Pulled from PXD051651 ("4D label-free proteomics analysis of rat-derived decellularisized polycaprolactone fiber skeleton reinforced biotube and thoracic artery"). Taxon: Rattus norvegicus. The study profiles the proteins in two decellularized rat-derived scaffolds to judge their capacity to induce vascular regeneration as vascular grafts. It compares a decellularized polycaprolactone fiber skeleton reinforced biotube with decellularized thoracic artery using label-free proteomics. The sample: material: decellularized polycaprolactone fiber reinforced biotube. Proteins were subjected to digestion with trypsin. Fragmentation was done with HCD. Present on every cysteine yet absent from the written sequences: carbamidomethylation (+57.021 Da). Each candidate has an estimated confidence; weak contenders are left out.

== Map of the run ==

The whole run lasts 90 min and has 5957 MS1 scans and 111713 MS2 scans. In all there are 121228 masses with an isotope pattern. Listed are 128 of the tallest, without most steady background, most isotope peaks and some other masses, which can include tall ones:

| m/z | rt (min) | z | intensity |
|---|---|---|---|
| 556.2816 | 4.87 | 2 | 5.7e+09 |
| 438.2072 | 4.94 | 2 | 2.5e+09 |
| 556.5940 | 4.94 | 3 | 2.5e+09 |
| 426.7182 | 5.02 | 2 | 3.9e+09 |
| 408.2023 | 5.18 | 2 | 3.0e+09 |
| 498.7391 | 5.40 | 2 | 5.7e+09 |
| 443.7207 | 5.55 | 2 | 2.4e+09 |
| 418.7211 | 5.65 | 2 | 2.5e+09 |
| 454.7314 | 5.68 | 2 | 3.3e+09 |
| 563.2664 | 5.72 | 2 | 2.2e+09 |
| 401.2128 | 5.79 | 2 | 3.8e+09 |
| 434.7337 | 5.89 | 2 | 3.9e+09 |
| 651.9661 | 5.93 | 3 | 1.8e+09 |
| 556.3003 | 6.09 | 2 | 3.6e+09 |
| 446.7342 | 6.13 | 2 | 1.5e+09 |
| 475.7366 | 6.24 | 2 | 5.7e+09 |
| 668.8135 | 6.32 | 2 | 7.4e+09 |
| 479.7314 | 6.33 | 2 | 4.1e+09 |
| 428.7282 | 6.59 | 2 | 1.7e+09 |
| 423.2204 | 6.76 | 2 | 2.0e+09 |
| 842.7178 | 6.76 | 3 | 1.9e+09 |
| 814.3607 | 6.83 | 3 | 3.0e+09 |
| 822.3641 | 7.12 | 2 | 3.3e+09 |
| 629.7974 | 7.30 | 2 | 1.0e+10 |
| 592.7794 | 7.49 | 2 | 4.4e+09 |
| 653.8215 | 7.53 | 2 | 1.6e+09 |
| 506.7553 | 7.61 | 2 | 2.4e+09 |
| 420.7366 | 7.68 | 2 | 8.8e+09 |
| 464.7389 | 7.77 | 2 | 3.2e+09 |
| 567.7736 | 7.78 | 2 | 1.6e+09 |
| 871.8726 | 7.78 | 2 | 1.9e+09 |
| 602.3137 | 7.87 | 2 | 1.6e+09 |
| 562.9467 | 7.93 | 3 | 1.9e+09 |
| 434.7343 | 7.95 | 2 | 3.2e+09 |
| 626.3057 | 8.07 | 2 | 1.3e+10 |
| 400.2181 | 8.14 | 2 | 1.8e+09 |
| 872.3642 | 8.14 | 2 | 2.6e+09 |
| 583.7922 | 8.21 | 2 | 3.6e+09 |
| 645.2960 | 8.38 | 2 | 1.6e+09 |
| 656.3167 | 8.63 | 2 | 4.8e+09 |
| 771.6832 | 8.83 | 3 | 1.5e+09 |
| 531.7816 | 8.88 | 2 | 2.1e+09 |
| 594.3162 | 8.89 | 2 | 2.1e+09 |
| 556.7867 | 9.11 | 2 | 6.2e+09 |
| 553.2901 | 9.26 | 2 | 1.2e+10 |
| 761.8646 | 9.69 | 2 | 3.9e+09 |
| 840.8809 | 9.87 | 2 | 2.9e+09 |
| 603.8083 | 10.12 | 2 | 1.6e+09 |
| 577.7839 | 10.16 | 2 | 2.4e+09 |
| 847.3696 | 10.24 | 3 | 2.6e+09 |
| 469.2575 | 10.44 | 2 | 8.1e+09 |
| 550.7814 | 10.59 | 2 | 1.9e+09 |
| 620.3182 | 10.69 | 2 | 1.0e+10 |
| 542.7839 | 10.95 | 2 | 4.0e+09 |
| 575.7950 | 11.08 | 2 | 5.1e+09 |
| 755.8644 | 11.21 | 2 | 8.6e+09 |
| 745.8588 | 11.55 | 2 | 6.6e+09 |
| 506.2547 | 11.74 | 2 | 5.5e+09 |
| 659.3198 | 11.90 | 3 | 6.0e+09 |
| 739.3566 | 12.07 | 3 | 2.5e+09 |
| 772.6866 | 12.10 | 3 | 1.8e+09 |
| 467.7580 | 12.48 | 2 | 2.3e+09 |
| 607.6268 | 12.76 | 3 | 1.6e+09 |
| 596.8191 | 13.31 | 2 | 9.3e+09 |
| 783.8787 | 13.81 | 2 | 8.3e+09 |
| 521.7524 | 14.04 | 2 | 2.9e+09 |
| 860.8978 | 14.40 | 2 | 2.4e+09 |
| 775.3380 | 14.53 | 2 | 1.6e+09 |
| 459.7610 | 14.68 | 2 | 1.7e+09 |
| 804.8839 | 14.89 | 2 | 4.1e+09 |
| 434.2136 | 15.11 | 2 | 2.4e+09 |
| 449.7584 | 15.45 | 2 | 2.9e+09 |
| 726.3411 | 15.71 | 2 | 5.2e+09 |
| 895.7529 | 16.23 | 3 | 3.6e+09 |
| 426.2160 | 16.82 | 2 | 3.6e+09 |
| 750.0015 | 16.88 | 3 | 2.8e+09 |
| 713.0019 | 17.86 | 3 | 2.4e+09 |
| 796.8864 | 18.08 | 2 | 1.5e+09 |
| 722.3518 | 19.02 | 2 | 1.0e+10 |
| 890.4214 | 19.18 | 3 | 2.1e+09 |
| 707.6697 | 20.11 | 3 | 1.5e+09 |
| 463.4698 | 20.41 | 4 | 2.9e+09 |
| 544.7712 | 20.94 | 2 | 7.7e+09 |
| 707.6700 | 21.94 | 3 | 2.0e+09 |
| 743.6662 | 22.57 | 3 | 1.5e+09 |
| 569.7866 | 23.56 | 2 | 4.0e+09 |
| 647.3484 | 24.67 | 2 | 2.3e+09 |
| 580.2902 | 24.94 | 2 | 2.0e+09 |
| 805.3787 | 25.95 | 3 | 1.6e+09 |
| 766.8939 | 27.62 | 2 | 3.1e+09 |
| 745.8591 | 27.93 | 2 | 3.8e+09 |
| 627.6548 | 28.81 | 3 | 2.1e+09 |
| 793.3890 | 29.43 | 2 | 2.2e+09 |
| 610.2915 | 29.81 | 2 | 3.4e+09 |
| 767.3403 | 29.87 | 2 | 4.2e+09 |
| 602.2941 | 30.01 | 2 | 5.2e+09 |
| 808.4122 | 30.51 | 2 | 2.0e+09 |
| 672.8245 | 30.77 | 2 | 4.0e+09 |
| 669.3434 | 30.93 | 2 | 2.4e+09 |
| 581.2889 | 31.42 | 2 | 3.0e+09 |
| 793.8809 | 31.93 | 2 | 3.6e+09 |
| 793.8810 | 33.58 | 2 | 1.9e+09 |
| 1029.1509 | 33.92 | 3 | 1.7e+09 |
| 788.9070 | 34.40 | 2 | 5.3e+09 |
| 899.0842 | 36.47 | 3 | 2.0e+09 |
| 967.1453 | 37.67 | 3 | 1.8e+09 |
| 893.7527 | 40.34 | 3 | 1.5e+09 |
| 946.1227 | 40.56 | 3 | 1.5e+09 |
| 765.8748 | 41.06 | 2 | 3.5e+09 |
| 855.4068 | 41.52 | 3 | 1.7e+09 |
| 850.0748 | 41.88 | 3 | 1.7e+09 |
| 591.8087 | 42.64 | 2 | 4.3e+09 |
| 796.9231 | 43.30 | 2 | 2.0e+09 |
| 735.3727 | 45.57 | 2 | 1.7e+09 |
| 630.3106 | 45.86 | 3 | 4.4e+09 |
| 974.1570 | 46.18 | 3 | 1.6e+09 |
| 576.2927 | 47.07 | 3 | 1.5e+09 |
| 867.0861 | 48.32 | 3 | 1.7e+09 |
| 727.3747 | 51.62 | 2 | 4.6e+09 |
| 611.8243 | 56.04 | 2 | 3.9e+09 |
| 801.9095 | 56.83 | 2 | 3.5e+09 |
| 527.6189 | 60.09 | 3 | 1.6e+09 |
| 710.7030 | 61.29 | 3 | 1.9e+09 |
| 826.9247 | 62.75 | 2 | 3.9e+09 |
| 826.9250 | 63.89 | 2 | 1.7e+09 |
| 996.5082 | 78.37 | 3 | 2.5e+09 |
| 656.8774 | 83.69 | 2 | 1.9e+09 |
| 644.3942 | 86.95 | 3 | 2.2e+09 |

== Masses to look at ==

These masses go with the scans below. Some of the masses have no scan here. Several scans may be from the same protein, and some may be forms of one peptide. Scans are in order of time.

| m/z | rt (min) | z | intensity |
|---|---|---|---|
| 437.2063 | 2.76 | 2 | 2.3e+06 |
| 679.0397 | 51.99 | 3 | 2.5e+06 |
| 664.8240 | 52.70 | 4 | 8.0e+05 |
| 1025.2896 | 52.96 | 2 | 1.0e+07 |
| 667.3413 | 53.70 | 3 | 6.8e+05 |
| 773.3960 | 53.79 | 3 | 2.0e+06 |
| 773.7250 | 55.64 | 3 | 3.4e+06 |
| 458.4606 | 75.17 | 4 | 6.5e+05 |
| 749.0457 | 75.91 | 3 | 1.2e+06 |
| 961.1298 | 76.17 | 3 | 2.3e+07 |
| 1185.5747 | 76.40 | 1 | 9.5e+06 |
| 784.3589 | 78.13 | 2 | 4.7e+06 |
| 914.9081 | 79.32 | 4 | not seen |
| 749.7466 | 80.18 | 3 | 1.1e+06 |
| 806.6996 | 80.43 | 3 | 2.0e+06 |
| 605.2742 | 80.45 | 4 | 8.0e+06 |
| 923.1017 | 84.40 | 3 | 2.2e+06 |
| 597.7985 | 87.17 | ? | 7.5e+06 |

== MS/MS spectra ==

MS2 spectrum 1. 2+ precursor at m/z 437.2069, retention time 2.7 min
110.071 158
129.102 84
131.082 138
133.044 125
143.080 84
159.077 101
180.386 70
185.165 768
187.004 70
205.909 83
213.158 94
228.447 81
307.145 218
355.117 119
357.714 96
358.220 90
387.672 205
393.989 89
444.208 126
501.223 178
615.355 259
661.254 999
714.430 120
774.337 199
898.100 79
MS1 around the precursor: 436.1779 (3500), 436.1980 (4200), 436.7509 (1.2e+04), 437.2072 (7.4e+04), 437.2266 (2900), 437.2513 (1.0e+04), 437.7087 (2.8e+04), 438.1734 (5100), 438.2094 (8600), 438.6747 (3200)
Leading candidate: VICGHCK (almost certain, 99%)
Protein: Type 1 phosphatidylinositol 4,5-bisphosphate 4-phosphatase (Pip4p1, Q5PPM8)
Fragment matches: 661.254 is y(5), 185.165 is a(2), 307.145 is y(2), 387.672 is y(6)^2, 774.337 is y(6), 501.223 is y(4), 110.071 is Imm-H, 133.044 is Imm-C(cam), 355.117 is int CGH, 213.158 is b(2), 129.102 is y(1)-H2O

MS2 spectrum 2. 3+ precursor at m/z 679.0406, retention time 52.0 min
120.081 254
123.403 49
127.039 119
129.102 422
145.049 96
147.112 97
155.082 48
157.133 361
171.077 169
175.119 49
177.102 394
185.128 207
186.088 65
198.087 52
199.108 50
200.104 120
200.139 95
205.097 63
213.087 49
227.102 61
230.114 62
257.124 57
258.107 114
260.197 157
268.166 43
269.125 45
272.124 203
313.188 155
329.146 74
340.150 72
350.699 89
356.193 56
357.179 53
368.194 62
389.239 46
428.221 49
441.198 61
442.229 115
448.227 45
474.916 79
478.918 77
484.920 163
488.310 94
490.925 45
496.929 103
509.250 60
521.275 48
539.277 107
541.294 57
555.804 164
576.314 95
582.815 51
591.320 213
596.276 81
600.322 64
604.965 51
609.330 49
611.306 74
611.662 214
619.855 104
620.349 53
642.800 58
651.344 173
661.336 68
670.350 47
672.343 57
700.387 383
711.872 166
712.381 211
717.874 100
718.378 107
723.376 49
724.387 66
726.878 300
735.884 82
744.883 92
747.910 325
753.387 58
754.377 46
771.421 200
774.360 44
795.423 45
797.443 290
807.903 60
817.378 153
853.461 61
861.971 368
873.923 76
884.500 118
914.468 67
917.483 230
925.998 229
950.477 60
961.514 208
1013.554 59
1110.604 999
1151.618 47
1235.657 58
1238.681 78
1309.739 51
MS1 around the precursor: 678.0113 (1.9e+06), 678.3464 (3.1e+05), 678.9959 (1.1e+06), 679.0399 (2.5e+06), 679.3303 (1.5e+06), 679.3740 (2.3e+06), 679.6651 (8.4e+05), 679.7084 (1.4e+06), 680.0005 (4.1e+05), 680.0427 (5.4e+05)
Leading candidate: LAQEVANAKPEIAPDVELK (almost certain, 99%)
Protein: Deoxynucleoside triphosphate triphosphohydrolase SAMHD1 (Samhd1, D3Z898)
Fragment matches: 1110.604 is y(10), 129.102 is y(1)-H2O, 700.387 is y(6), 861.971 is y(16)^2, 157.133 is a(2), 747.910 is y(14)^2, 797.443 is y(15)^2, 917.483 is y(17)-NH3^2, 925.998 is y(17)^2, 712.381 is y(13)^2, 961.514 is y(18)^2, 185.128 is b(2), 771.421 is y(7), 555.804 is y(10)^2, 260.197 is y(2), 313.188 is b(3), 200.104 is int AQ, 884.500 is y(8), 442.229 is b(4), 258.107 is int QE, 619.855 is y(11)^2, 147.112 is y(1), 200.139 is int AK, 576.314 is b(11)^2, 488.310 is y(4), 350.699 is y(6)^2, 1238.681 is y(11), 329.146 is int AQE, 186.088 is int AN, 230.114 is int QE-CO, 227.102 is int PE, 853.461 is y(16)-NH3^2, 441.198 is int PDVE, 1013.554 is y(9), 541.294 is b(5), 257.124 is int ANA, 356.193 is int VANA, 357.179 is int QEV, 1309.739 is y(12), 199.108 is int PE-CO, 213.087 is int PD, 1151.618 is b(11), 389.239 is y(3)

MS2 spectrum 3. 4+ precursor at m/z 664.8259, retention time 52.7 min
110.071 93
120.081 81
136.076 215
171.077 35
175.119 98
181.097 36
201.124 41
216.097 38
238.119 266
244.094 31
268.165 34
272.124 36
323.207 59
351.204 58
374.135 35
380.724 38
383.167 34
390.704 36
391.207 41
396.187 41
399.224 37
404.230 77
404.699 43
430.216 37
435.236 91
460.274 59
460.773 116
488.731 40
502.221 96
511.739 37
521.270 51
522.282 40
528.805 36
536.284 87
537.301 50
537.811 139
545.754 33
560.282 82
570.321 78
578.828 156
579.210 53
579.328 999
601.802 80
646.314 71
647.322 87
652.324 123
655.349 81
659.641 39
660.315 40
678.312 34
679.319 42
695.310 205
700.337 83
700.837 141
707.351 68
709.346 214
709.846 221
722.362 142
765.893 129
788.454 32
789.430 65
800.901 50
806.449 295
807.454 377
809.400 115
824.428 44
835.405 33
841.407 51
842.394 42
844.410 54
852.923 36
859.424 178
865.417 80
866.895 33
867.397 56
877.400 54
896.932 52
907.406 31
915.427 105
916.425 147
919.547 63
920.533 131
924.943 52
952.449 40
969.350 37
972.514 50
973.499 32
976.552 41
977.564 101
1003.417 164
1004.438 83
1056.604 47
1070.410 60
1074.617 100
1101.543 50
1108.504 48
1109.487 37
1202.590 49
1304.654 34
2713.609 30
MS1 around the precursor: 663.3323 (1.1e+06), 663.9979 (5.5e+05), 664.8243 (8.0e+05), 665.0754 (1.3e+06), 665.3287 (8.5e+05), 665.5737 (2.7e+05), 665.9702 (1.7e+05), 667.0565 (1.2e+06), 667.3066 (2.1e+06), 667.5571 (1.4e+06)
Leading candidate: GTSHPTNLGSSSLNTTEIHWTPYR (almost certain, 99%)
Protein: Vinexin (Sorbs3, A6HTJ5)
Fragment matches: 709.846 is y(11)^2 M+1, 136.076 is Imm-Y, 709.346 is y(11)^2, 695.310 is b(7), 859.424 is y(6), 916.425 is y(16)-NH3^2, 722.362 is y(5), 700.837 is y(11)-NH3^2, 765.893 is y(12)^2, 652.324 is y(10)^2, 809.400 is y(13)^2, 175.119 is y(1), 110.071 is Imm-H, 435.236 is y(3), 536.284 is y(4), 700.337 is y(11)-H2O^2, 865.417 is b(9), 601.802 is y(9)^2, 844.410 is y(14)-NH3^2, 924.943 is y(16)^2, 841.407 is y(6)-H2O, 972.514 is y(7), 1101.543 is y(8), 800.901 is y(13)-NH3^2, 1202.590 is y(9), 1108.504 is b(12)-H2O, 404.699 is b(8)^2, 842.394 is y(6)-NH3, 396.187 is b(8)-NH3^2, 660.315 is precursor-H2O^4, 952.449 is b(10), 1109.487 is b(12)-NH3, 430.216 is y(6)^2, 511.739 is b(11)-NH3^2, 852.923 is y(14)^2, 383.167 is b(4)

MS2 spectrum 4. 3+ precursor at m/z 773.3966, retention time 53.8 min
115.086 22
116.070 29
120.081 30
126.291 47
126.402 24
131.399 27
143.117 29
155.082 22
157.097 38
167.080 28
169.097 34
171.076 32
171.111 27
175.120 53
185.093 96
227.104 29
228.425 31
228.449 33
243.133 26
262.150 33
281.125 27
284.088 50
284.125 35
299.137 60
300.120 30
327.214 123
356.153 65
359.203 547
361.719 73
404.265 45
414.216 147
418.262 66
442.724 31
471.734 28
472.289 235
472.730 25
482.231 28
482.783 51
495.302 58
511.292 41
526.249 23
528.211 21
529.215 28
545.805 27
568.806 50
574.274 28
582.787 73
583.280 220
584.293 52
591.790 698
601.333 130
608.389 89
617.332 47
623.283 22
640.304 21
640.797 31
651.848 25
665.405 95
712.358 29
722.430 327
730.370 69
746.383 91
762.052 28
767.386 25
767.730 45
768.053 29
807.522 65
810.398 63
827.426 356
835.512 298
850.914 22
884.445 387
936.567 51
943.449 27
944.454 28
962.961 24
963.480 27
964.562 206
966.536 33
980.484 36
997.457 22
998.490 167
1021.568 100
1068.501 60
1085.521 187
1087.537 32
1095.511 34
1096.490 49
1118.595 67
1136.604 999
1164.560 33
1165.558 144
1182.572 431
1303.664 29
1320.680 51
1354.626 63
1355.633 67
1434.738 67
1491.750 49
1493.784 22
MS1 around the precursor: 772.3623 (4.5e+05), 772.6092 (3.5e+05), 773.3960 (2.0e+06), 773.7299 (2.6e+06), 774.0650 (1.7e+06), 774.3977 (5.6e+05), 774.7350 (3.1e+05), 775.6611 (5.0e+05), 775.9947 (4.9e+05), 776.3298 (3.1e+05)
Leading candidate: GLRPALGGLEGDPSNGPEELPSR (almost certain, 99%)
Protein: Raftlin lipid raft linker 1 (Rftn1, A0ABK0M184)
Fragment matches: 1136.604 is b(12), 591.790 is y(11)^2, 359.203 is y(3), 1182.572 is y(11), 884.445 is y(8), 827.426 is y(7), 722.430 is b(8), 835.512 is b(9), 472.289 is y(4), 583.280 is y(11)-NH3^2, 964.562 is b(10), 1085.521 is y(10), 998.490 is y(9), 414.216 is y(7)^2, 1165.558 is y(11)-NH3, 601.333 is y(5), 327.214 is b(3), 1021.568 is b(11), 185.093 is int PS, 665.405 is b(7), 746.383 is b(16)^2, 608.389 is b(6), 582.787 is y(11)-H2O^2, 361.719 is b(8)^2, 730.370 is y(6), 1434.738 is b(15), 1355.633 is y(13) M+1, 1118.595 is b(12)-H2O, 418.262 is b(9)^2, 807.522 is a(9), 356.153 is int PSNG, 810.398 is y(7)-NH3, 1354.626 is y(13), 1068.501 is y(10)-NH3, 299.137 is int PSN, 495.302 is b(5), 175.120 is y(1), 482.783 is b(10)^2, 936.567 is a(10), 1320.680 is b(14), 568.806 is b(12)^2, 1491.750 is b(16), 617.332 is b(13)^2, 767.730 is precursor-NH3^3, 511.292 is b(11)^2, 157.097 is int PS-CO, 980.484 is b(20)^2, 284.125 is int GPE, 169.097 is int PA, 1164.560 is y(11)-H2O, 262.150 is y(2), 442.724 is y(8)^2, 640.797 is y(12)-NH3^2, 300.120 is int DPS, 1303.664 is b(14)-NH3, 712.358 is y(6)-H2O, 143.117 is a(2), 227.104 is int PE, 167.080 is int PS-H2O, 171.111 is b(2), 281.125 is int PSN-H2O, 243.133 is int LE, 651.848 is b(14)-H2O^2, 767.386 is precursor-H2O^3, 850.914 is b(18)-NH3^2, 155.082 is int GP, 640.304 is y(12)-H2O^2

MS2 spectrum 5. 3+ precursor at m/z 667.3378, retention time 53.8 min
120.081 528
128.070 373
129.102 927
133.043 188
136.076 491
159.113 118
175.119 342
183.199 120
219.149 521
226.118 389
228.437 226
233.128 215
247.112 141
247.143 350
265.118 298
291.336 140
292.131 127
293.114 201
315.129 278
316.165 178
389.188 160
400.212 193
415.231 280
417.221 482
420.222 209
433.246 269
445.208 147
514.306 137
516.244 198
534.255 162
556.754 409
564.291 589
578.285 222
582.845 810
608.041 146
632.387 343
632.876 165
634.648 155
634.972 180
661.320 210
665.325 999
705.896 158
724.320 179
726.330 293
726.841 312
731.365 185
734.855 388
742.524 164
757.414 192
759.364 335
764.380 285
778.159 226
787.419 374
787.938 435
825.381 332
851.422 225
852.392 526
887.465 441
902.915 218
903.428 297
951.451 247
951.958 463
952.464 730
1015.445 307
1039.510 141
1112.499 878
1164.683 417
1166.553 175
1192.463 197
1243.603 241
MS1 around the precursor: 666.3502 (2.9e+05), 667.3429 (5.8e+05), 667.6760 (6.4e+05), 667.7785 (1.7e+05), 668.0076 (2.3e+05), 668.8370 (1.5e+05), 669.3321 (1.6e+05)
Leading candidate: FVSVVPQYQTSVSSAGSTR (almost certain, 99%)
Protein: Raftlin lipid raft linker 1 (Rftn1, A0ABK0M184)
Fragment matches: 665.325 is y(7), 952.464 is y(10), 120.081 is Imm-F, 219.149 is a(2), 136.076 is Imm-Y, 734.855 is y(14)^2, 247.143 is b(2), 175.119 is y(1), 726.330 is y(14)-NH3^2, 764.380 is y(8), 415.231 is b(4)-H2O, 433.246 is b(4), 1243.603 is y(12), 851.422 is y(9), 578.285 is y(6), 420.222 is y(4), 757.414 is b(7), 316.165 is b(3)-H2O, 514.306 is b(5)-H2O

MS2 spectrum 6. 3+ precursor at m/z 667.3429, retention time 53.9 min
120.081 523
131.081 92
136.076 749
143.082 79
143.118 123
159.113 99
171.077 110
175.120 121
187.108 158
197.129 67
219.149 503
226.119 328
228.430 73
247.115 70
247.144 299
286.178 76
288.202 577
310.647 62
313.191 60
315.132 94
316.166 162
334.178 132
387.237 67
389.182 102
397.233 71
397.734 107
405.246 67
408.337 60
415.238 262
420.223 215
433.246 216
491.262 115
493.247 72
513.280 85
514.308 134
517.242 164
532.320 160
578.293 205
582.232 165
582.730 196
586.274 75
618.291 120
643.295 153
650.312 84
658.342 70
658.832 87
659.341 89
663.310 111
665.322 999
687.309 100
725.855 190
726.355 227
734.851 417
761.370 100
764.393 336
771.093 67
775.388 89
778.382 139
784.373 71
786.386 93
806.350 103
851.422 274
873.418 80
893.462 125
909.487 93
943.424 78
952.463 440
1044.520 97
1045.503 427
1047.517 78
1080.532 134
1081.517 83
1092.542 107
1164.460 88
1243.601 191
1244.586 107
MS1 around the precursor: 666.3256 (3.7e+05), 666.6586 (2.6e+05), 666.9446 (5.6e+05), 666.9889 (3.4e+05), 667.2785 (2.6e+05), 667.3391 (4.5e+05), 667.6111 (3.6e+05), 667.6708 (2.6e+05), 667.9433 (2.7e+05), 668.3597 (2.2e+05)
The same precursor as scan 5 and at about the same time. The peaks in common include that scan's y(4), y(6), y(7), y(8), y(9), y(10), y(12) and y(14)^2.
Leading candidate: FVSVVPQYQTSVSSAGSTR (almost certain, 99%)
Protein: Raftlin lipid raft linker 1 (Rftn1, A0ABK0M184)
Fragment matches: 665.322 is y(7), 136.076 is Imm-Y, 120.081 is Imm-F, 219.149 is a(2), 952.463 is y(10), 734.851 is y(14)^2, 764.393 is y(8), 226.119 is int PQ, 247.144 is b(2), 851.422 is y(9), 415.238 is b(4)-H2O, 726.355 is y(14)-NH3^2, 433.246 is b(4), 420.223 is y(4), 578.293 is y(6), 1243.601 is y(12), 725.855 is y(14)-H2O^2, 517.242 is int PQYQ, 316.166 is b(3)-H2O, 532.320 is b(5), 187.108 is int VS, 1080.532 is y(11), 514.308 is b(5)-H2O, 334.178 is b(3), 175.120 is y(1), 618.291 is int PQYQT, 491.262 is y(5), 389.182 is int PQY, 159.113 is int VS-CO, 775.388 is y(15)-H2O^2, 286.178 is int VSV, 197.129 is int VP

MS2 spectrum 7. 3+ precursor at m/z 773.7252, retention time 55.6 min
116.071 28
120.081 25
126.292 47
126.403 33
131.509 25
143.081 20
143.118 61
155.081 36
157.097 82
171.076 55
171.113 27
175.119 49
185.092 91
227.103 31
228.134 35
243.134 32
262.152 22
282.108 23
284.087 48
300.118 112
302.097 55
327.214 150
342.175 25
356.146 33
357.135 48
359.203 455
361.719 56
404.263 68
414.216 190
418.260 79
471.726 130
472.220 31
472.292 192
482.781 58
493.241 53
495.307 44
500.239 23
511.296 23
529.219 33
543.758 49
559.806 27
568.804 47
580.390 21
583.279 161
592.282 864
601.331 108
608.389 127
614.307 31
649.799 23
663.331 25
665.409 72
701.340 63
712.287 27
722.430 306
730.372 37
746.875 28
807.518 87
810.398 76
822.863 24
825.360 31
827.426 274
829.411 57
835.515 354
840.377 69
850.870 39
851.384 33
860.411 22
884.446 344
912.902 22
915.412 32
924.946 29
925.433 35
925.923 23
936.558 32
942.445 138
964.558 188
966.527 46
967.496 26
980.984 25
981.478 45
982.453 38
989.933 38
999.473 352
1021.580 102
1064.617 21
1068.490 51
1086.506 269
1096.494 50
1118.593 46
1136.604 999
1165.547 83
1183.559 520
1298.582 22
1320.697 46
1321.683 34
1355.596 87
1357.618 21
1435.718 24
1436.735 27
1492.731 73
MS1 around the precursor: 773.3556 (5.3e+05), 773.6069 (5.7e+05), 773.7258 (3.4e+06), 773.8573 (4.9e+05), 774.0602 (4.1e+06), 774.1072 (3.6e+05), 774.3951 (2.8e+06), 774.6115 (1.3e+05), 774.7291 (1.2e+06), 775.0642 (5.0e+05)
Compared with scan 4, the neutral mass is about 0.99 Da heavier. Shared peaks include that scan's y(2), y(3), y(4), y(5), y(6), y(7), y(7)^2 and y(8). Shifted by that mass, divided by the ion's charge: scan 4's b(15) to 1435.718, b(16) to 1492.731, b(16)^2 to 746.875, b(20)^2 to 980.984, y(9) to 999.473.
Leading candidate: GLRPALGGLEGDPSN[Deamidated]GPEELPSR (almost certain, 99%)
Protein: Raftlin lipid raft linker 1 (Rftn1, A0ABK0M184)
Fragment matches: 1136.604 is b(12), 592.282 is y(11)^2, 1183.559 is y(11), 359.203 is y(3), 835.515 is b(9), 999.473 is y(9), 884.446 is y(8), 722.430 is b(8), 827.426 is y(7), 1086.506 is y(10), 472.292 is y(4), 414.216 is y(7)^2, 964.558 is b(10), 583.279 is y(11)-H2O^2, 327.214 is b(3), 608.389 is b(6), 300.118 is int DPS, 601.331 is y(5), 1021.580 is b(11), 185.092 is int PS, 1355.596 is y(13), 807.518 is a(9), 1165.547 is y(11)-H2O, 157.097 is int PS-CO, 418.260 is b(9)^2, 810.398 is y(7)-NH3, 1492.731 is b(16), 665.409 is b(7), 143.118 is a(2), 482.781 is b(10)^2, 361.719 is b(8)^2, 302.097 is int EGD, 1068.490 is y(10)-H2O, 543.758 is y(10)^2, 175.119 is y(1), 284.087 is int EGD-H2O, 568.804 is b(12)^2, 1118.593 is b(12)-H2O, 1320.697 is b(14), 981.478 is b(20)^2 M+1, 495.307 is b(5), 982.453 is y(9)-NH3, 730.372 is y(6), 155.081 is int GP, 228.134 is y(4)-NH3^2, 356.146 is int PEE, 936.558 is a(10), 243.134 is int LE, 227.103 is int PE, 746.875 is b(16)^2, 171.113 is b(2), 559.806 is b(12)-H2O^2, 980.984 is b(20)^2, 342.175 is y(3)-NH3, 1435.718 is b(15), 500.239 is y(9)^2, 282.108 is int DPS-H2O, 511.296 is b(11)^2, 649.799 is y(12)^2, 262.152 is y(2), 1298.582 is y(12), 580.390 is a(6)

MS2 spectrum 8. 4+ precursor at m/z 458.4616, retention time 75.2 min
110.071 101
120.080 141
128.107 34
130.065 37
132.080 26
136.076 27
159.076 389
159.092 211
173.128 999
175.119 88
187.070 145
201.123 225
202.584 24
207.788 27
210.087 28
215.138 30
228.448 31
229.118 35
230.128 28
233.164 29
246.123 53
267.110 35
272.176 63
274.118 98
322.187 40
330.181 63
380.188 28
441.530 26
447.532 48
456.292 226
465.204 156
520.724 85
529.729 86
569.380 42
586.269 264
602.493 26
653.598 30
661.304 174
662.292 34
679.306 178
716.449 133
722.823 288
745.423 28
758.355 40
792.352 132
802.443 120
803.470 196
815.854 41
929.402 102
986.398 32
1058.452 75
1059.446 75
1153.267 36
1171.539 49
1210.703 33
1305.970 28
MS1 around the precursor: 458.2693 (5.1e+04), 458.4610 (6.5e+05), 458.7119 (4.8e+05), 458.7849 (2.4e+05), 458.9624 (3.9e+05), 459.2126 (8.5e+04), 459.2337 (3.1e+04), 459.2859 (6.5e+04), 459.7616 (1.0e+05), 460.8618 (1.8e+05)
Leading candidate: SLDASWLEHMSDHFR (almost certain, 99%)
Protein: Raftlin lipid raft linker 1 (Rftn1, A0ABK0M184)
Fragment matches: 173.128 is a(2), 159.076 is int AS, 722.823 is y(11)^2, 586.269 is y(9)^2, 201.123 is b(2), 159.092 is Imm-W, 679.306 is y(10)^2, 661.304 is y(5), 465.204 is y(7)^2, 187.070 is int DA, 120.080 is Imm-F, 792.352 is y(6), 929.402 is y(7), 110.071 is Imm-H, 274.118 is int SW, 175.119 is y(1), 529.729 is y(8)^2, 520.724 is y(8)-H2O^2, 1058.452 is y(8), 246.123 is int SW-CO, 1171.539 is y(9), 815.854 is y(13)^2, 758.355 is y(12)^2, 322.187 is y(2), 267.110 is int EH, 229.118 is int LD, 230.128 is y(3)^2

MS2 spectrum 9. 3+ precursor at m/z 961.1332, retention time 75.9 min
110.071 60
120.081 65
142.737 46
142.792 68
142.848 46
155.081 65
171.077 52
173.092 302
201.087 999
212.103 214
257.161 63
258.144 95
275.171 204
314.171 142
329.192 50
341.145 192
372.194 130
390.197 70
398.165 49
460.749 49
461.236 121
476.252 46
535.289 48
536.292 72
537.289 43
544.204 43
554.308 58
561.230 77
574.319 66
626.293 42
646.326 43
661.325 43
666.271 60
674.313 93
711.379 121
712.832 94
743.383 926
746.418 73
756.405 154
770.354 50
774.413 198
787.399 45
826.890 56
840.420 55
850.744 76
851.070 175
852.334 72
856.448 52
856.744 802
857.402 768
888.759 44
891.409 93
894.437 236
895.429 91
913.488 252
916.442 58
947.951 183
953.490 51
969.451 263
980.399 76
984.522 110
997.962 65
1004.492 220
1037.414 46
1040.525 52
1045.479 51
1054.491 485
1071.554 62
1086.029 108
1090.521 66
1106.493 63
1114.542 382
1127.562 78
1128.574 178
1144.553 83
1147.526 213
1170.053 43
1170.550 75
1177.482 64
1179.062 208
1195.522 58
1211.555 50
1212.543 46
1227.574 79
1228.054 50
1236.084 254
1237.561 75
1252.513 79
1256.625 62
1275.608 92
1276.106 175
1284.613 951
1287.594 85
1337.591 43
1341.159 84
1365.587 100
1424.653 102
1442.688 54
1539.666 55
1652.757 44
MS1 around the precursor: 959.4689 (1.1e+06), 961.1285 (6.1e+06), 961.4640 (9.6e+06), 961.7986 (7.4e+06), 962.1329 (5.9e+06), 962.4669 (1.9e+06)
Leading candidate: AELPNEGYILELDHCSSLEHLADQK (highly likely, 90%)
Protein: Raftlin lipid raft linker 1 (Rftn1, A0ABK0M184)
Fragment matches: 201.087 is b(2), 1284.613 is y(22)^2, 856.744 is y(22)^3, 1114.542 is y(19)^2, 173.092 is a(2), 969.451 is b(9)-H2O, 1236.084 is y(21)^2, 894.437 is y(23)^3, 1004.492 is y(17)^2, 212.103 is int PN, 1179.062 is y(20)^2, 275.171 is y(2), 341.145 is int PNE, 947.951 is y(16)^2, 1276.106 is y(22)-NH3^2, 314.171 is b(3), 372.194 is y(3)-H2O, 461.236 is y(4), 711.379 is y(6), 1086.029 is y(18)^2, 1424.653 is y(12), 258.144 is y(2)-NH3, 712.832 is y(12)^2, 674.313 is int PNEGYI, 891.409 is y(15)^2, 1275.608 is y(22)-H2O^2, 1287.594 is y(11), 1341.159 is y(23)^2, 1227.574 is y(21)-NH3^2, 1127.562 is y(10), 561.230 is int PNEGY, 1170.550 is y(20)-NH3^2, 390.197 is y(3), 574.319 is y(5), 257.161 is y(2)-H2O, 110.071 is Imm-H, 826.890 is y(14)^2, 840.420 is y(7), 1539.666 is y(13), 1040.525 is y(9), 953.490 is y(8), 770.354 is y(13)^2, 398.165 is int PNEG, 1652.757 is y(14), 1170.053 is y(20)-H2O^2

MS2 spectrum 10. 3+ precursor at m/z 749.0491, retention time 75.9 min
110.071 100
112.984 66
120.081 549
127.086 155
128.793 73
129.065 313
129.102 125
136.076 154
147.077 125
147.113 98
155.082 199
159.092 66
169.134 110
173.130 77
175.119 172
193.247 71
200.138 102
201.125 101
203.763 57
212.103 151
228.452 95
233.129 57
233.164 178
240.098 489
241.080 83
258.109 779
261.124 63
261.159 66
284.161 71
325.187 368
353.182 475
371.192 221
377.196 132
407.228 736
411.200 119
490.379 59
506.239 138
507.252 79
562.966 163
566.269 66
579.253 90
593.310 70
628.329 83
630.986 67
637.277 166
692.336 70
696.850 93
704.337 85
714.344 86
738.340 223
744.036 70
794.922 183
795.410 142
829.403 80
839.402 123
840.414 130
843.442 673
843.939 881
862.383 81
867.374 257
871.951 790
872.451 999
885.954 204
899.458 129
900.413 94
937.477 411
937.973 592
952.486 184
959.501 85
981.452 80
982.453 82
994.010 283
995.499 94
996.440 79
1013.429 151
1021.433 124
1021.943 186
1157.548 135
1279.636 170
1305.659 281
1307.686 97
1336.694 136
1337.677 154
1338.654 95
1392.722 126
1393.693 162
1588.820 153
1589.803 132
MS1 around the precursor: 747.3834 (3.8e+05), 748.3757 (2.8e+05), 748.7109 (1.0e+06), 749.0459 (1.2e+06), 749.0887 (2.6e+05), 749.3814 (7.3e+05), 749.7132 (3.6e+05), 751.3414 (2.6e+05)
Leading candidate: EQIMGPPVSPVKDCLWPYK as its M+1 isotope (almost certain, 99%)
Protein: Deoxynucleoside triphosphate triphosphohydrolase SAMHD1 (Samhd1, D3Z898)
Fragment matches: 872.451 is y(15)^2 M+1, 843.939 is y(14)^2 M+1, 871.951 is y(15)^2, 258.109 is b(2), 407.228 is y(3), 843.442 is y(14)^2, 937.973 is y(16)^2 M+1, 240.098 is b(2)-H2O, 353.182 is b(3)-H2O, 937.477 is y(16)^2, 994.010 is y(17)^2, 1305.659 is y(10), 371.192 is b(3), 794.922 is y(13)^2, 136.076 is Imm-Y, 1588.820 is y(13), 129.102 is y(1)-H2O, 147.077 is y(2)-NH3^2, 147.113 is y(1), 696.850 is y(11)^2, 241.080 is b(2)-NH3, 982.453 is y(7) M+1, 981.452 is y(7), 284.161 is int PVS, 593.310 is y(4), 159.092 is Imm-W

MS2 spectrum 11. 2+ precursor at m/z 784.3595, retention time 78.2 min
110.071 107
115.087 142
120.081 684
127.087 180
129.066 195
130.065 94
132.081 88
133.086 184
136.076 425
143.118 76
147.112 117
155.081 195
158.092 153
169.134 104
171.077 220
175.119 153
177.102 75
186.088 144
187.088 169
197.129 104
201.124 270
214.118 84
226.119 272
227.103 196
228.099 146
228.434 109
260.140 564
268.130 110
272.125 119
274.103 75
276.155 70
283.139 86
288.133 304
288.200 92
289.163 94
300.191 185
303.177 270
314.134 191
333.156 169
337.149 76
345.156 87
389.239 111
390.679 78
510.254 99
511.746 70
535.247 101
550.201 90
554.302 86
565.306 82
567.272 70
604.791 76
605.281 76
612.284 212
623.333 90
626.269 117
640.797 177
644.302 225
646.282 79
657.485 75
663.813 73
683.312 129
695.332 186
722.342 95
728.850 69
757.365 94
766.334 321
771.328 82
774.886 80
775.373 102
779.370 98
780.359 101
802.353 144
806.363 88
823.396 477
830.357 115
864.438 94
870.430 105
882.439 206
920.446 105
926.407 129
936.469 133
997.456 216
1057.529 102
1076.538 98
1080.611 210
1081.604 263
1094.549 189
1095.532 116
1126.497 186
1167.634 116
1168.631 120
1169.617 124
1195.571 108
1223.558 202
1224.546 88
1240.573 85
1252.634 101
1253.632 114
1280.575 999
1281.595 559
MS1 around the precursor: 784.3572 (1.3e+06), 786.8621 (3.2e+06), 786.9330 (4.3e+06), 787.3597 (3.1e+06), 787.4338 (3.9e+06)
Leading candidate: TWGPEDVCSFLEK (almost certain, 99%)
Protein: Deoxynucleoside triphosphate triphosphohydrolase SAMHD1 (Samhd1, D3Z898)
Fragment matches: 1280.575 is y(11), 120.081 is Imm-F, 260.140 is a(2), 766.334 is y(6)-NH3, 288.133 is b(2), 997.456 is y(8), 612.284 is y(10)^2, 882.439 is y(7), 1223.558 is y(10), 1126.497 is y(9), 640.797 is y(11)^2, 147.112 is y(1), 389.239 is y(3), 864.438 is y(7)-H2O, 623.333 is y(5), 345.156 is b(3), 276.155 is y(2)
Probably co-isolated: NAFACFDEEATGTIQEDYLR, charge 3, m/z 784.02; its peaks: 175.119 is y(1), 186.088 is b(2), 288.200 is y(2), 333.156 is b(3), 695.332 is y(5), 823.396 is y(6), 936.469 is y(7), 1094.549 is y(9)

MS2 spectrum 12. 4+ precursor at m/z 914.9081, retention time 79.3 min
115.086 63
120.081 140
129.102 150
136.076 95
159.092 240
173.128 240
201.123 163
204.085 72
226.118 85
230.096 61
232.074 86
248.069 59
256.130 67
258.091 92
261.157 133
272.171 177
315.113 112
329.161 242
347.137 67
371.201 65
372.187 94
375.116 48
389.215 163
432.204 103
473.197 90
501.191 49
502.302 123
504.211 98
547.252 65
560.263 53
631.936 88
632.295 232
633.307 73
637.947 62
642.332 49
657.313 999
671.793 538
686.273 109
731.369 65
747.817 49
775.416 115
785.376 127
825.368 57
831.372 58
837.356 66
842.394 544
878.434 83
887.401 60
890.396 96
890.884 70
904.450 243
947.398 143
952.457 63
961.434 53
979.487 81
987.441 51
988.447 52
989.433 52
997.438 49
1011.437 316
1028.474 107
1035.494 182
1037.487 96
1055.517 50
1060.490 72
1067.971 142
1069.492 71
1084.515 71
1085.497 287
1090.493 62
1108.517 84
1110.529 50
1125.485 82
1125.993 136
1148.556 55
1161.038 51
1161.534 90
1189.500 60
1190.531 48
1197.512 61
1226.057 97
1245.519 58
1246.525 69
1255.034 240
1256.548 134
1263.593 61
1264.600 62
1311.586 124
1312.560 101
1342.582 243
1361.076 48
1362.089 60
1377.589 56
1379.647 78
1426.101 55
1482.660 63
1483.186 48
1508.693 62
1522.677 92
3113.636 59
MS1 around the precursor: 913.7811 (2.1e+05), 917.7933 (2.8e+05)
Leading candidate: ACEPIIHNFCHDVADNQIDSGDLMECLIQNK (almost certain, 99%)
Protein: Golgi apparatus protein 1 (Glg1, Q62638)
Fragment matches: 1011.437 is b(17)^2, 904.450 is y(7), 1255.034 is b(22)^2, 632.295 is y(10)^2, 1035.494 is y(8), 389.215 is y(3), 129.102 is y(1)-H2O, 947.398 is b(16)^2, 1067.971 is b(18)^2, 120.081 is Imm-F, 1125.993 is b(19)^2 M+1, 261.157 is y(2), 1311.586 is b(23)^2, 502.302 is y(4), 775.416 is y(6), 890.396 is b(15)^2, 372.187 is y(3)-NH3, 1522.677 is y(13), 631.936 is b(16)^3, 232.074 is b(2), 1125.485 is b(19)^2, 1246.525 is b(22)-NH3^2, 371.201 is y(3)-H2O, 1264.600 is y(10) M+1, 1263.593 is y(10), 1197.512 is b(21)^2, 988.447 is y(17)-NH3^2, 747.817 is b(12)^2, 375.116 is int DSGD

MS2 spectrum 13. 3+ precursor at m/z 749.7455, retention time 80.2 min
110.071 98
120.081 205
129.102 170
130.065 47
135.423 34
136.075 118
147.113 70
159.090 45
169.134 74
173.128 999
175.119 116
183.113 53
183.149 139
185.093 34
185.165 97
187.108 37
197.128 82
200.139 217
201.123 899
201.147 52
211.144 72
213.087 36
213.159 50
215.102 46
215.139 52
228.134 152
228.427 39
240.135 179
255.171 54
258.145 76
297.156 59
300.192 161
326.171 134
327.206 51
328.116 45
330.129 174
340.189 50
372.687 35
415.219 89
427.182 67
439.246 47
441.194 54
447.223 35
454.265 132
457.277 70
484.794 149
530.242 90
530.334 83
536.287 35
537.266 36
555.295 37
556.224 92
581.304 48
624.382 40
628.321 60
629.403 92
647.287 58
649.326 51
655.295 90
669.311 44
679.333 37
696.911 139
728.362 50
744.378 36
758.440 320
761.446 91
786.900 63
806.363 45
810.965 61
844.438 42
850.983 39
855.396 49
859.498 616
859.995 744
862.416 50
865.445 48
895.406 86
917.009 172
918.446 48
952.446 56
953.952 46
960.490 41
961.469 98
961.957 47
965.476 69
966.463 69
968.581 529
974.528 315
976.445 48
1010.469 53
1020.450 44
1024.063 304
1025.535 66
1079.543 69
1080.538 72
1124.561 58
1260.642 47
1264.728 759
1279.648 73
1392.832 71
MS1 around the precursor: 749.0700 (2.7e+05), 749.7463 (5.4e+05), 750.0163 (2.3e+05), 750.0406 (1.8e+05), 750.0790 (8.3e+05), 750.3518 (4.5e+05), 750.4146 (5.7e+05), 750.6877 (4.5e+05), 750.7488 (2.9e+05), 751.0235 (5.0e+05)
Leading candidate: SLVDDPVEKPAQPIEVLLER (almost certain, 99%)
Protein: Vinexin (Sorbs3, A6HTJ5)
Fragment matches: 173.128 is a(2), 201.123 is b(2), 1264.728 is y(11), 859.995 is y(15)^2 M+1, 859.498 is y(15)^2, 968.581 is y(8), 758.440 is y(6), 974.528 is y(17)^2, 1024.063 is y(18)^2, 240.135 is int EK-H2O, 330.129 is int VDD, 917.009 is y(16)^2, 300.192 is b(3), 484.794 is y(8)^2, 696.911 is y(12)^2, 183.149 is int PI-CO, 326.171 is int PVE, 454.265 is int PVEK, 175.119 is y(1), 185.165 is int LV-CO, 629.403 is y(5), 761.446 is y(13)^2, 530.242 is b(5), 415.219 is b(4), 530.334 is y(4), 197.128 is int PV, 258.145 is int EK, 169.134 is int PV-CO, 1279.648 is b(12), 1080.538 is b(10), 211.144 is int PI, 1392.832 is y(12), 966.463 is b(9)-NH3, 965.476 is b(9)-H2O, 427.182 is int VDDP, 810.965 is y(14)^2, 297.156 is int PAQ, 183.113 is b(2)-H2O, 340.189 is int PIE, 213.159 is int LV, 855.396 is b(8), 215.102 is int VD, 328.116 is int DDP, 850.983 is y(15)-NH3^2, 187.108 is int VD-CO, 213.087 is int DP, 185.093 is int DP-CO

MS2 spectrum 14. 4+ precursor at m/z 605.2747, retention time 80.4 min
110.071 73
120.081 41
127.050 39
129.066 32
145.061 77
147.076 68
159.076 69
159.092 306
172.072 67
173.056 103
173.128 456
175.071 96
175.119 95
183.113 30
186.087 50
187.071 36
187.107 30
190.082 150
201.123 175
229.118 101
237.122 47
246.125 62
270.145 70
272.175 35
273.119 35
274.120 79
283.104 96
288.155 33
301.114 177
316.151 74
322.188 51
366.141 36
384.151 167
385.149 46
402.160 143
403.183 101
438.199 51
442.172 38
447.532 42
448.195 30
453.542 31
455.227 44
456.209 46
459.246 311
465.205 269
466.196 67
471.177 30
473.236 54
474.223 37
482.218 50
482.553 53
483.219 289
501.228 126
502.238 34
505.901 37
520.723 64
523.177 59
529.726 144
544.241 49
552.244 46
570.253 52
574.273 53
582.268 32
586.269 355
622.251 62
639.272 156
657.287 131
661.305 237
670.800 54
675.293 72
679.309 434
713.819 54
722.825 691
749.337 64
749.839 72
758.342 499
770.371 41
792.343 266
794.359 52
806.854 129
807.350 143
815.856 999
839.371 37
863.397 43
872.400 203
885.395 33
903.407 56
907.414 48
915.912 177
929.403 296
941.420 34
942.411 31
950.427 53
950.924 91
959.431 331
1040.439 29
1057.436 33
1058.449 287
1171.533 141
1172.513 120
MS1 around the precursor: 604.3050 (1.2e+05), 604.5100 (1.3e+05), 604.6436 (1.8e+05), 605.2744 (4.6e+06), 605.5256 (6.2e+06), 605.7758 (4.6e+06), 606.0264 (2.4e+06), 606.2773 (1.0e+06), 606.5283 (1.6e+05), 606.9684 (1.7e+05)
Compared with scan 8, this peptide measures about 587.25 Da heavier. Recurring here: that scan's y(8), y(8)^2, y(9), y(9)^2, y(10)^2, y(11)^2, y(12)^2 and y(13)^2.
Leading candidate: N[Deamidated]GQTVSSLDASWLEHMSDHFR (almost certain, 98%)
Protein: Raftlin lipid raft linker 1 (Rftn1, A0ABK0M184)
Fragment matches: 815.856 is y(13)^2, 722.825 is y(11)^2, 758.342 is y(12)^2, 173.128 is int TV-CO, 679.309 is y(10)^2, 586.269 is y(9)^2, 959.431 is y(16)^2, 459.246 is y(3), 159.092 is Imm-W, 929.403 is y(7), 483.219 is b(5)-H2O, 1058.449 is y(8), 465.205 is y(7)^2, 792.343 is y(6), 661.305 is y(5), 872.400 is y(14)^2, 301.114 is b(3), 915.912 is y(15)^2, 201.123 is int TV, 384.151 is b(4)-H2O, 529.726 is y(8)^2, 402.160 is b(4), 807.350 is y(13)-NH3^2, 1171.533 is y(9), 657.287 is b(7)-H2O, 806.854 is y(13)-H2O^2, 501.228 is b(5), 173.056 is b(2), 229.118 is int LD, 403.183 is int SSLD, 283.104 is b(3)-H2O, 175.071 is int SS, 175.119 is y(1), 950.924 is y(16)-NH3^2, 274.120 is int SW, 145.061 is a(2), 316.151 is int SLD, 110.071 is Imm-H, 675.293 is b(7), 270.145 is int TVS-H2O, 159.076 is int AS, 147.076 is int SS-CO, 520.723 is y(8)-H2O^2, 246.125 is int SW-CO, 903.407 is b(9), 670.800 is y(10)-NH3^2, 473.236 is a(5), 713.819 is y(11)-H2O^2, 950.427 is y(16)-H2O^2, 482.553 is y(11)^3 M+1, 574.273 is y(4), 570.253 is b(6)-H2O, 322.188 is y(2), 482.218 is y(11)^3, 186.087 is int GQ, 544.241 is y(13)^3, 863.397 is y(14)-H2O^2, 120.081 is Imm-F, 770.371 is b(8)-H2O, 505.901 is y(12)^3, 187.071 is int DA, 273.119 is a(3), 885.395 is b(9)-H2O, 288.155 is int TVS, 187.107 is int VS, 183.113 is int TV-H2O, 1040.439 is y(8)-H2O

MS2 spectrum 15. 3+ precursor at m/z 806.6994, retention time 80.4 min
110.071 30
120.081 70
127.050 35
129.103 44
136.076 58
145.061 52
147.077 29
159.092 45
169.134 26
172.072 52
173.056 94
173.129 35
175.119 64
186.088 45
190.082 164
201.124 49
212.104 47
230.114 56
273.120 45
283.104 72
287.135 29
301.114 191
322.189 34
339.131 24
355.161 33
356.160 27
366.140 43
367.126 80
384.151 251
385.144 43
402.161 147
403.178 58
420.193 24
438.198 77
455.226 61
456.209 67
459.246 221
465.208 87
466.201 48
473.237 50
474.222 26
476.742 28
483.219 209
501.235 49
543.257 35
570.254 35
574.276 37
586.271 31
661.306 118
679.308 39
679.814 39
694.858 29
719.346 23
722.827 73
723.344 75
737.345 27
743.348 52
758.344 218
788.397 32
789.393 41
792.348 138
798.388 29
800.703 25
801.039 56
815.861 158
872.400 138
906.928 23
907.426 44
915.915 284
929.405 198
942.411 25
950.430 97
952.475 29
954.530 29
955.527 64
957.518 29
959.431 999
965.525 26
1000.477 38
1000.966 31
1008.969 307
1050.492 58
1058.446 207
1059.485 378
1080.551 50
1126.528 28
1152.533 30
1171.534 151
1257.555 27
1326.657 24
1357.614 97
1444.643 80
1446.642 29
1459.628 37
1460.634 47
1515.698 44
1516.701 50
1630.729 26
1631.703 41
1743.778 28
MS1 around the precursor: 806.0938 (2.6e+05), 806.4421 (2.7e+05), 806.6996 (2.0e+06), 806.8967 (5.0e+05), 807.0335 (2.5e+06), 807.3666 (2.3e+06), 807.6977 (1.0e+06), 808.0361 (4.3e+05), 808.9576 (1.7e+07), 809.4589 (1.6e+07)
Same neutral mass as scan 14, in a different charge state and at about the same time. The peaks in common include that scan's y(9)^2, y(10)^2, y(11)^2, y(12)^2, y(13)^2, y(14)^2, y(15)^2 and y(16)^2.
Leading candidate: N[Deamidated]GQTVSSLDASWLEHMSDHFR (almost certain, 98%)
Protein: Raftlin lipid raft linker 1 (Rftn1, A0ABK0M184)
Fragment matches: 959.431 is y(16)^2, 1059.485 is y(18)^2, 1008.969 is y(17)^2, 915.915 is y(15)^2, 384.151 is b(4)-H2O, 459.246 is y(3), 758.344 is y(12)^2, 483.219 is b(5)-H2O, 1058.446 is y(8), 929.405 is y(7), 301.114 is b(3), 815.861 is y(13)^2, 1171.534 is y(9), 402.161 is b(4), 792.348 is y(6), 872.400 is y(14)^2, 661.306 is y(5), 1357.614 is y(10), 950.430 is y(16)-H2O^2, 173.056 is b(2), 465.208 is y(7)^2, 1444.643 is y(11), 722.827 is y(11)^2, 283.104 is b(3)-H2O, 120.081 is Imm-F, 175.119 is y(1), 1050.492 is y(18)-H2O^2, 230.114 is int QT, 801.039 is precursor-H2O^3 M+1, 145.061 is a(2), 1516.701 is y(12) M+1, 473.237 is a(5), 201.124 is int TV, 501.235 is b(5), 212.104 is int QT-H2O, 159.092 is Imm-W, 273.120 is a(3), 186.088 is int GQ, 1515.698 is y(12), 679.814 is y(10)^2 M+1, 679.308 is y(10)^2, 574.276 is y(4), 173.129 is int TV-CO, 570.254 is b(6)-H2O, 322.189 is y(2), 586.271 is y(9)^2, 110.071 is Imm-H, 287.135 is int GQT, 1743.778 is y(14), 1630.729 is y(13), 800.703 is precursor-H2O^3

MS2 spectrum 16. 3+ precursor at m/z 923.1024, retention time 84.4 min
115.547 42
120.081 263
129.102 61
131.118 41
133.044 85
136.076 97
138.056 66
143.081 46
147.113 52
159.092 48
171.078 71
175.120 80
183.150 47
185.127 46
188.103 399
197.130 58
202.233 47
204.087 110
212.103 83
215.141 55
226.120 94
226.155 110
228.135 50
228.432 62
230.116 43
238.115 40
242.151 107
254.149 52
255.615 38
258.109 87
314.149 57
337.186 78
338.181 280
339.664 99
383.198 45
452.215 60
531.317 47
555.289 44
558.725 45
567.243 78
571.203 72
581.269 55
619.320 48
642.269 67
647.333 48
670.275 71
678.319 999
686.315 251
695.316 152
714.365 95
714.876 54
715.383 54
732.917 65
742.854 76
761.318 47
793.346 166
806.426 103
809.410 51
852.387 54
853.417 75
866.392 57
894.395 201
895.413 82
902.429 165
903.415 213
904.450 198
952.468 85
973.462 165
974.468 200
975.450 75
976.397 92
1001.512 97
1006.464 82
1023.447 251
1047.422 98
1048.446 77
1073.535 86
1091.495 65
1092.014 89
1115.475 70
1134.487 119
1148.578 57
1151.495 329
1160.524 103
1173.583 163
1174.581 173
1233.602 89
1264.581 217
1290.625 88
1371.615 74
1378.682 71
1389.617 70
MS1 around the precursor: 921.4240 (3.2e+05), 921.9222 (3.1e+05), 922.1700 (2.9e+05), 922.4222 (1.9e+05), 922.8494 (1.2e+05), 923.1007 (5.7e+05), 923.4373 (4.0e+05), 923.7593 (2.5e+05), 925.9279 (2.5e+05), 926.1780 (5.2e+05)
Leading candidate: GSLGMNCQQALQTLIQETDPGADYR as its M+1 isotope (almost certain, 99%)
Protein: Golgi apparatus protein 1 (Glg1, Q62638)
Fragment matches: 678.319 is y(6), 1151.495 is y(10), 338.181 is y(2), 1023.447 is y(9), 1264.581 is y(11), 894.395 is y(8), 793.346 is y(7), 1160.524 is b(11), 339.664 is y(6)^2, 1047.422 is b(10), 136.076 is Imm-Y, 226.120 is int PGA, 976.397 is b(9), 133.044 is Imm-C(cam), 175.120 is y(1), 567.243 is y(10)-H2O^2, 1371.615 is b(13)-H2O, 1389.617 is b(13), 581.269 is y(5)

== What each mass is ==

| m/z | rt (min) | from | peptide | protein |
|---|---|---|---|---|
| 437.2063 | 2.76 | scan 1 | VICGHCK | Pip4p1 |
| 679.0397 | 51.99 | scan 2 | LAQEVANAKPEIAPDVELK | Samhd1 |
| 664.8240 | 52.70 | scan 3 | GTSHPTNLGSSSLNTTEIHWTPYR | Sorbs3 |
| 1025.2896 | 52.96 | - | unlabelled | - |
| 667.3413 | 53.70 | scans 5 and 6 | FVSVVPQYQTSVSSAGSTR | Rftn1 |
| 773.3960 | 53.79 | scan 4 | GLRPALGGLEGDPSNGPEELPSR | Rftn1 |
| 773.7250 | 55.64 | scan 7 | GLRPALGGLEGDPSN[Deamidated]GPEELPSR | Rftn1 |
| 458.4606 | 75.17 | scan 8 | SLDASWLEHMSDHFR | Rftn1 |
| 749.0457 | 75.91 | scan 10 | EQIMGPPVSPVKDCLWPYK as its M+1 isotope | Samhd1 |
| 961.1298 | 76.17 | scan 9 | AELPNEGYILELDHCSSLEHLADQK | Rftn1 |
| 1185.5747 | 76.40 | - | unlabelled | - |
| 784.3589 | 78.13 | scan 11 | TWGPEDVCSFLEK | Samhd1 |
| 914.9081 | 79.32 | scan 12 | ACEPIIHNFCHDVADNQIDSGDLMECLIQNK | Glg1 |
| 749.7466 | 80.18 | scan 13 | SLVDDPVEKPAQPIEVLLER | Sorbs3 |
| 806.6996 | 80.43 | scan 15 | N[Deamidated]GQTVSSLDASWLEHMSDHFR | Rftn1 |
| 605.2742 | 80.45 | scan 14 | N[Deamidated]GQTVSSLDASWLEHMSDHFR | Rftn1 |
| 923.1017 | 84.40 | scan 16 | GSLGMNCQQALQTLIQETDPGADYR as its M+1 isotope | Glg1 |
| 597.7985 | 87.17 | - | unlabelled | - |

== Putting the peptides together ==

- Scans 2, 10 and 11: 3 peptides of Deoxynucleoside triphosphate triphosphohydrolase SAMHD1 (Samhd1, D3Z898). These scans cover residues 43-55, 269-287 and 480-498 of its 620 residues.
- Scans 3 and 13: 2 peptides of Vinexin (Sorbs3, A6HTJ5). These scans cover residues 315-334 and 657-680 of its 733 residues.
- Scans 4, 5, 6, 7, 8, 9, 14 and 15: 5 peptides of Raftlin lipid raft linker 1 (Rftn1, A0ABK0M184). These scans cover residues 129-153, 172-190, 269-291 and 323-343 of its 568 residues.
- Scans 12 and 16: 2 peptides of Golgi apparatus protein 1 (Glg1, Q62638). These scans cover residues 466-490 and 687-717 of its 1171 residues.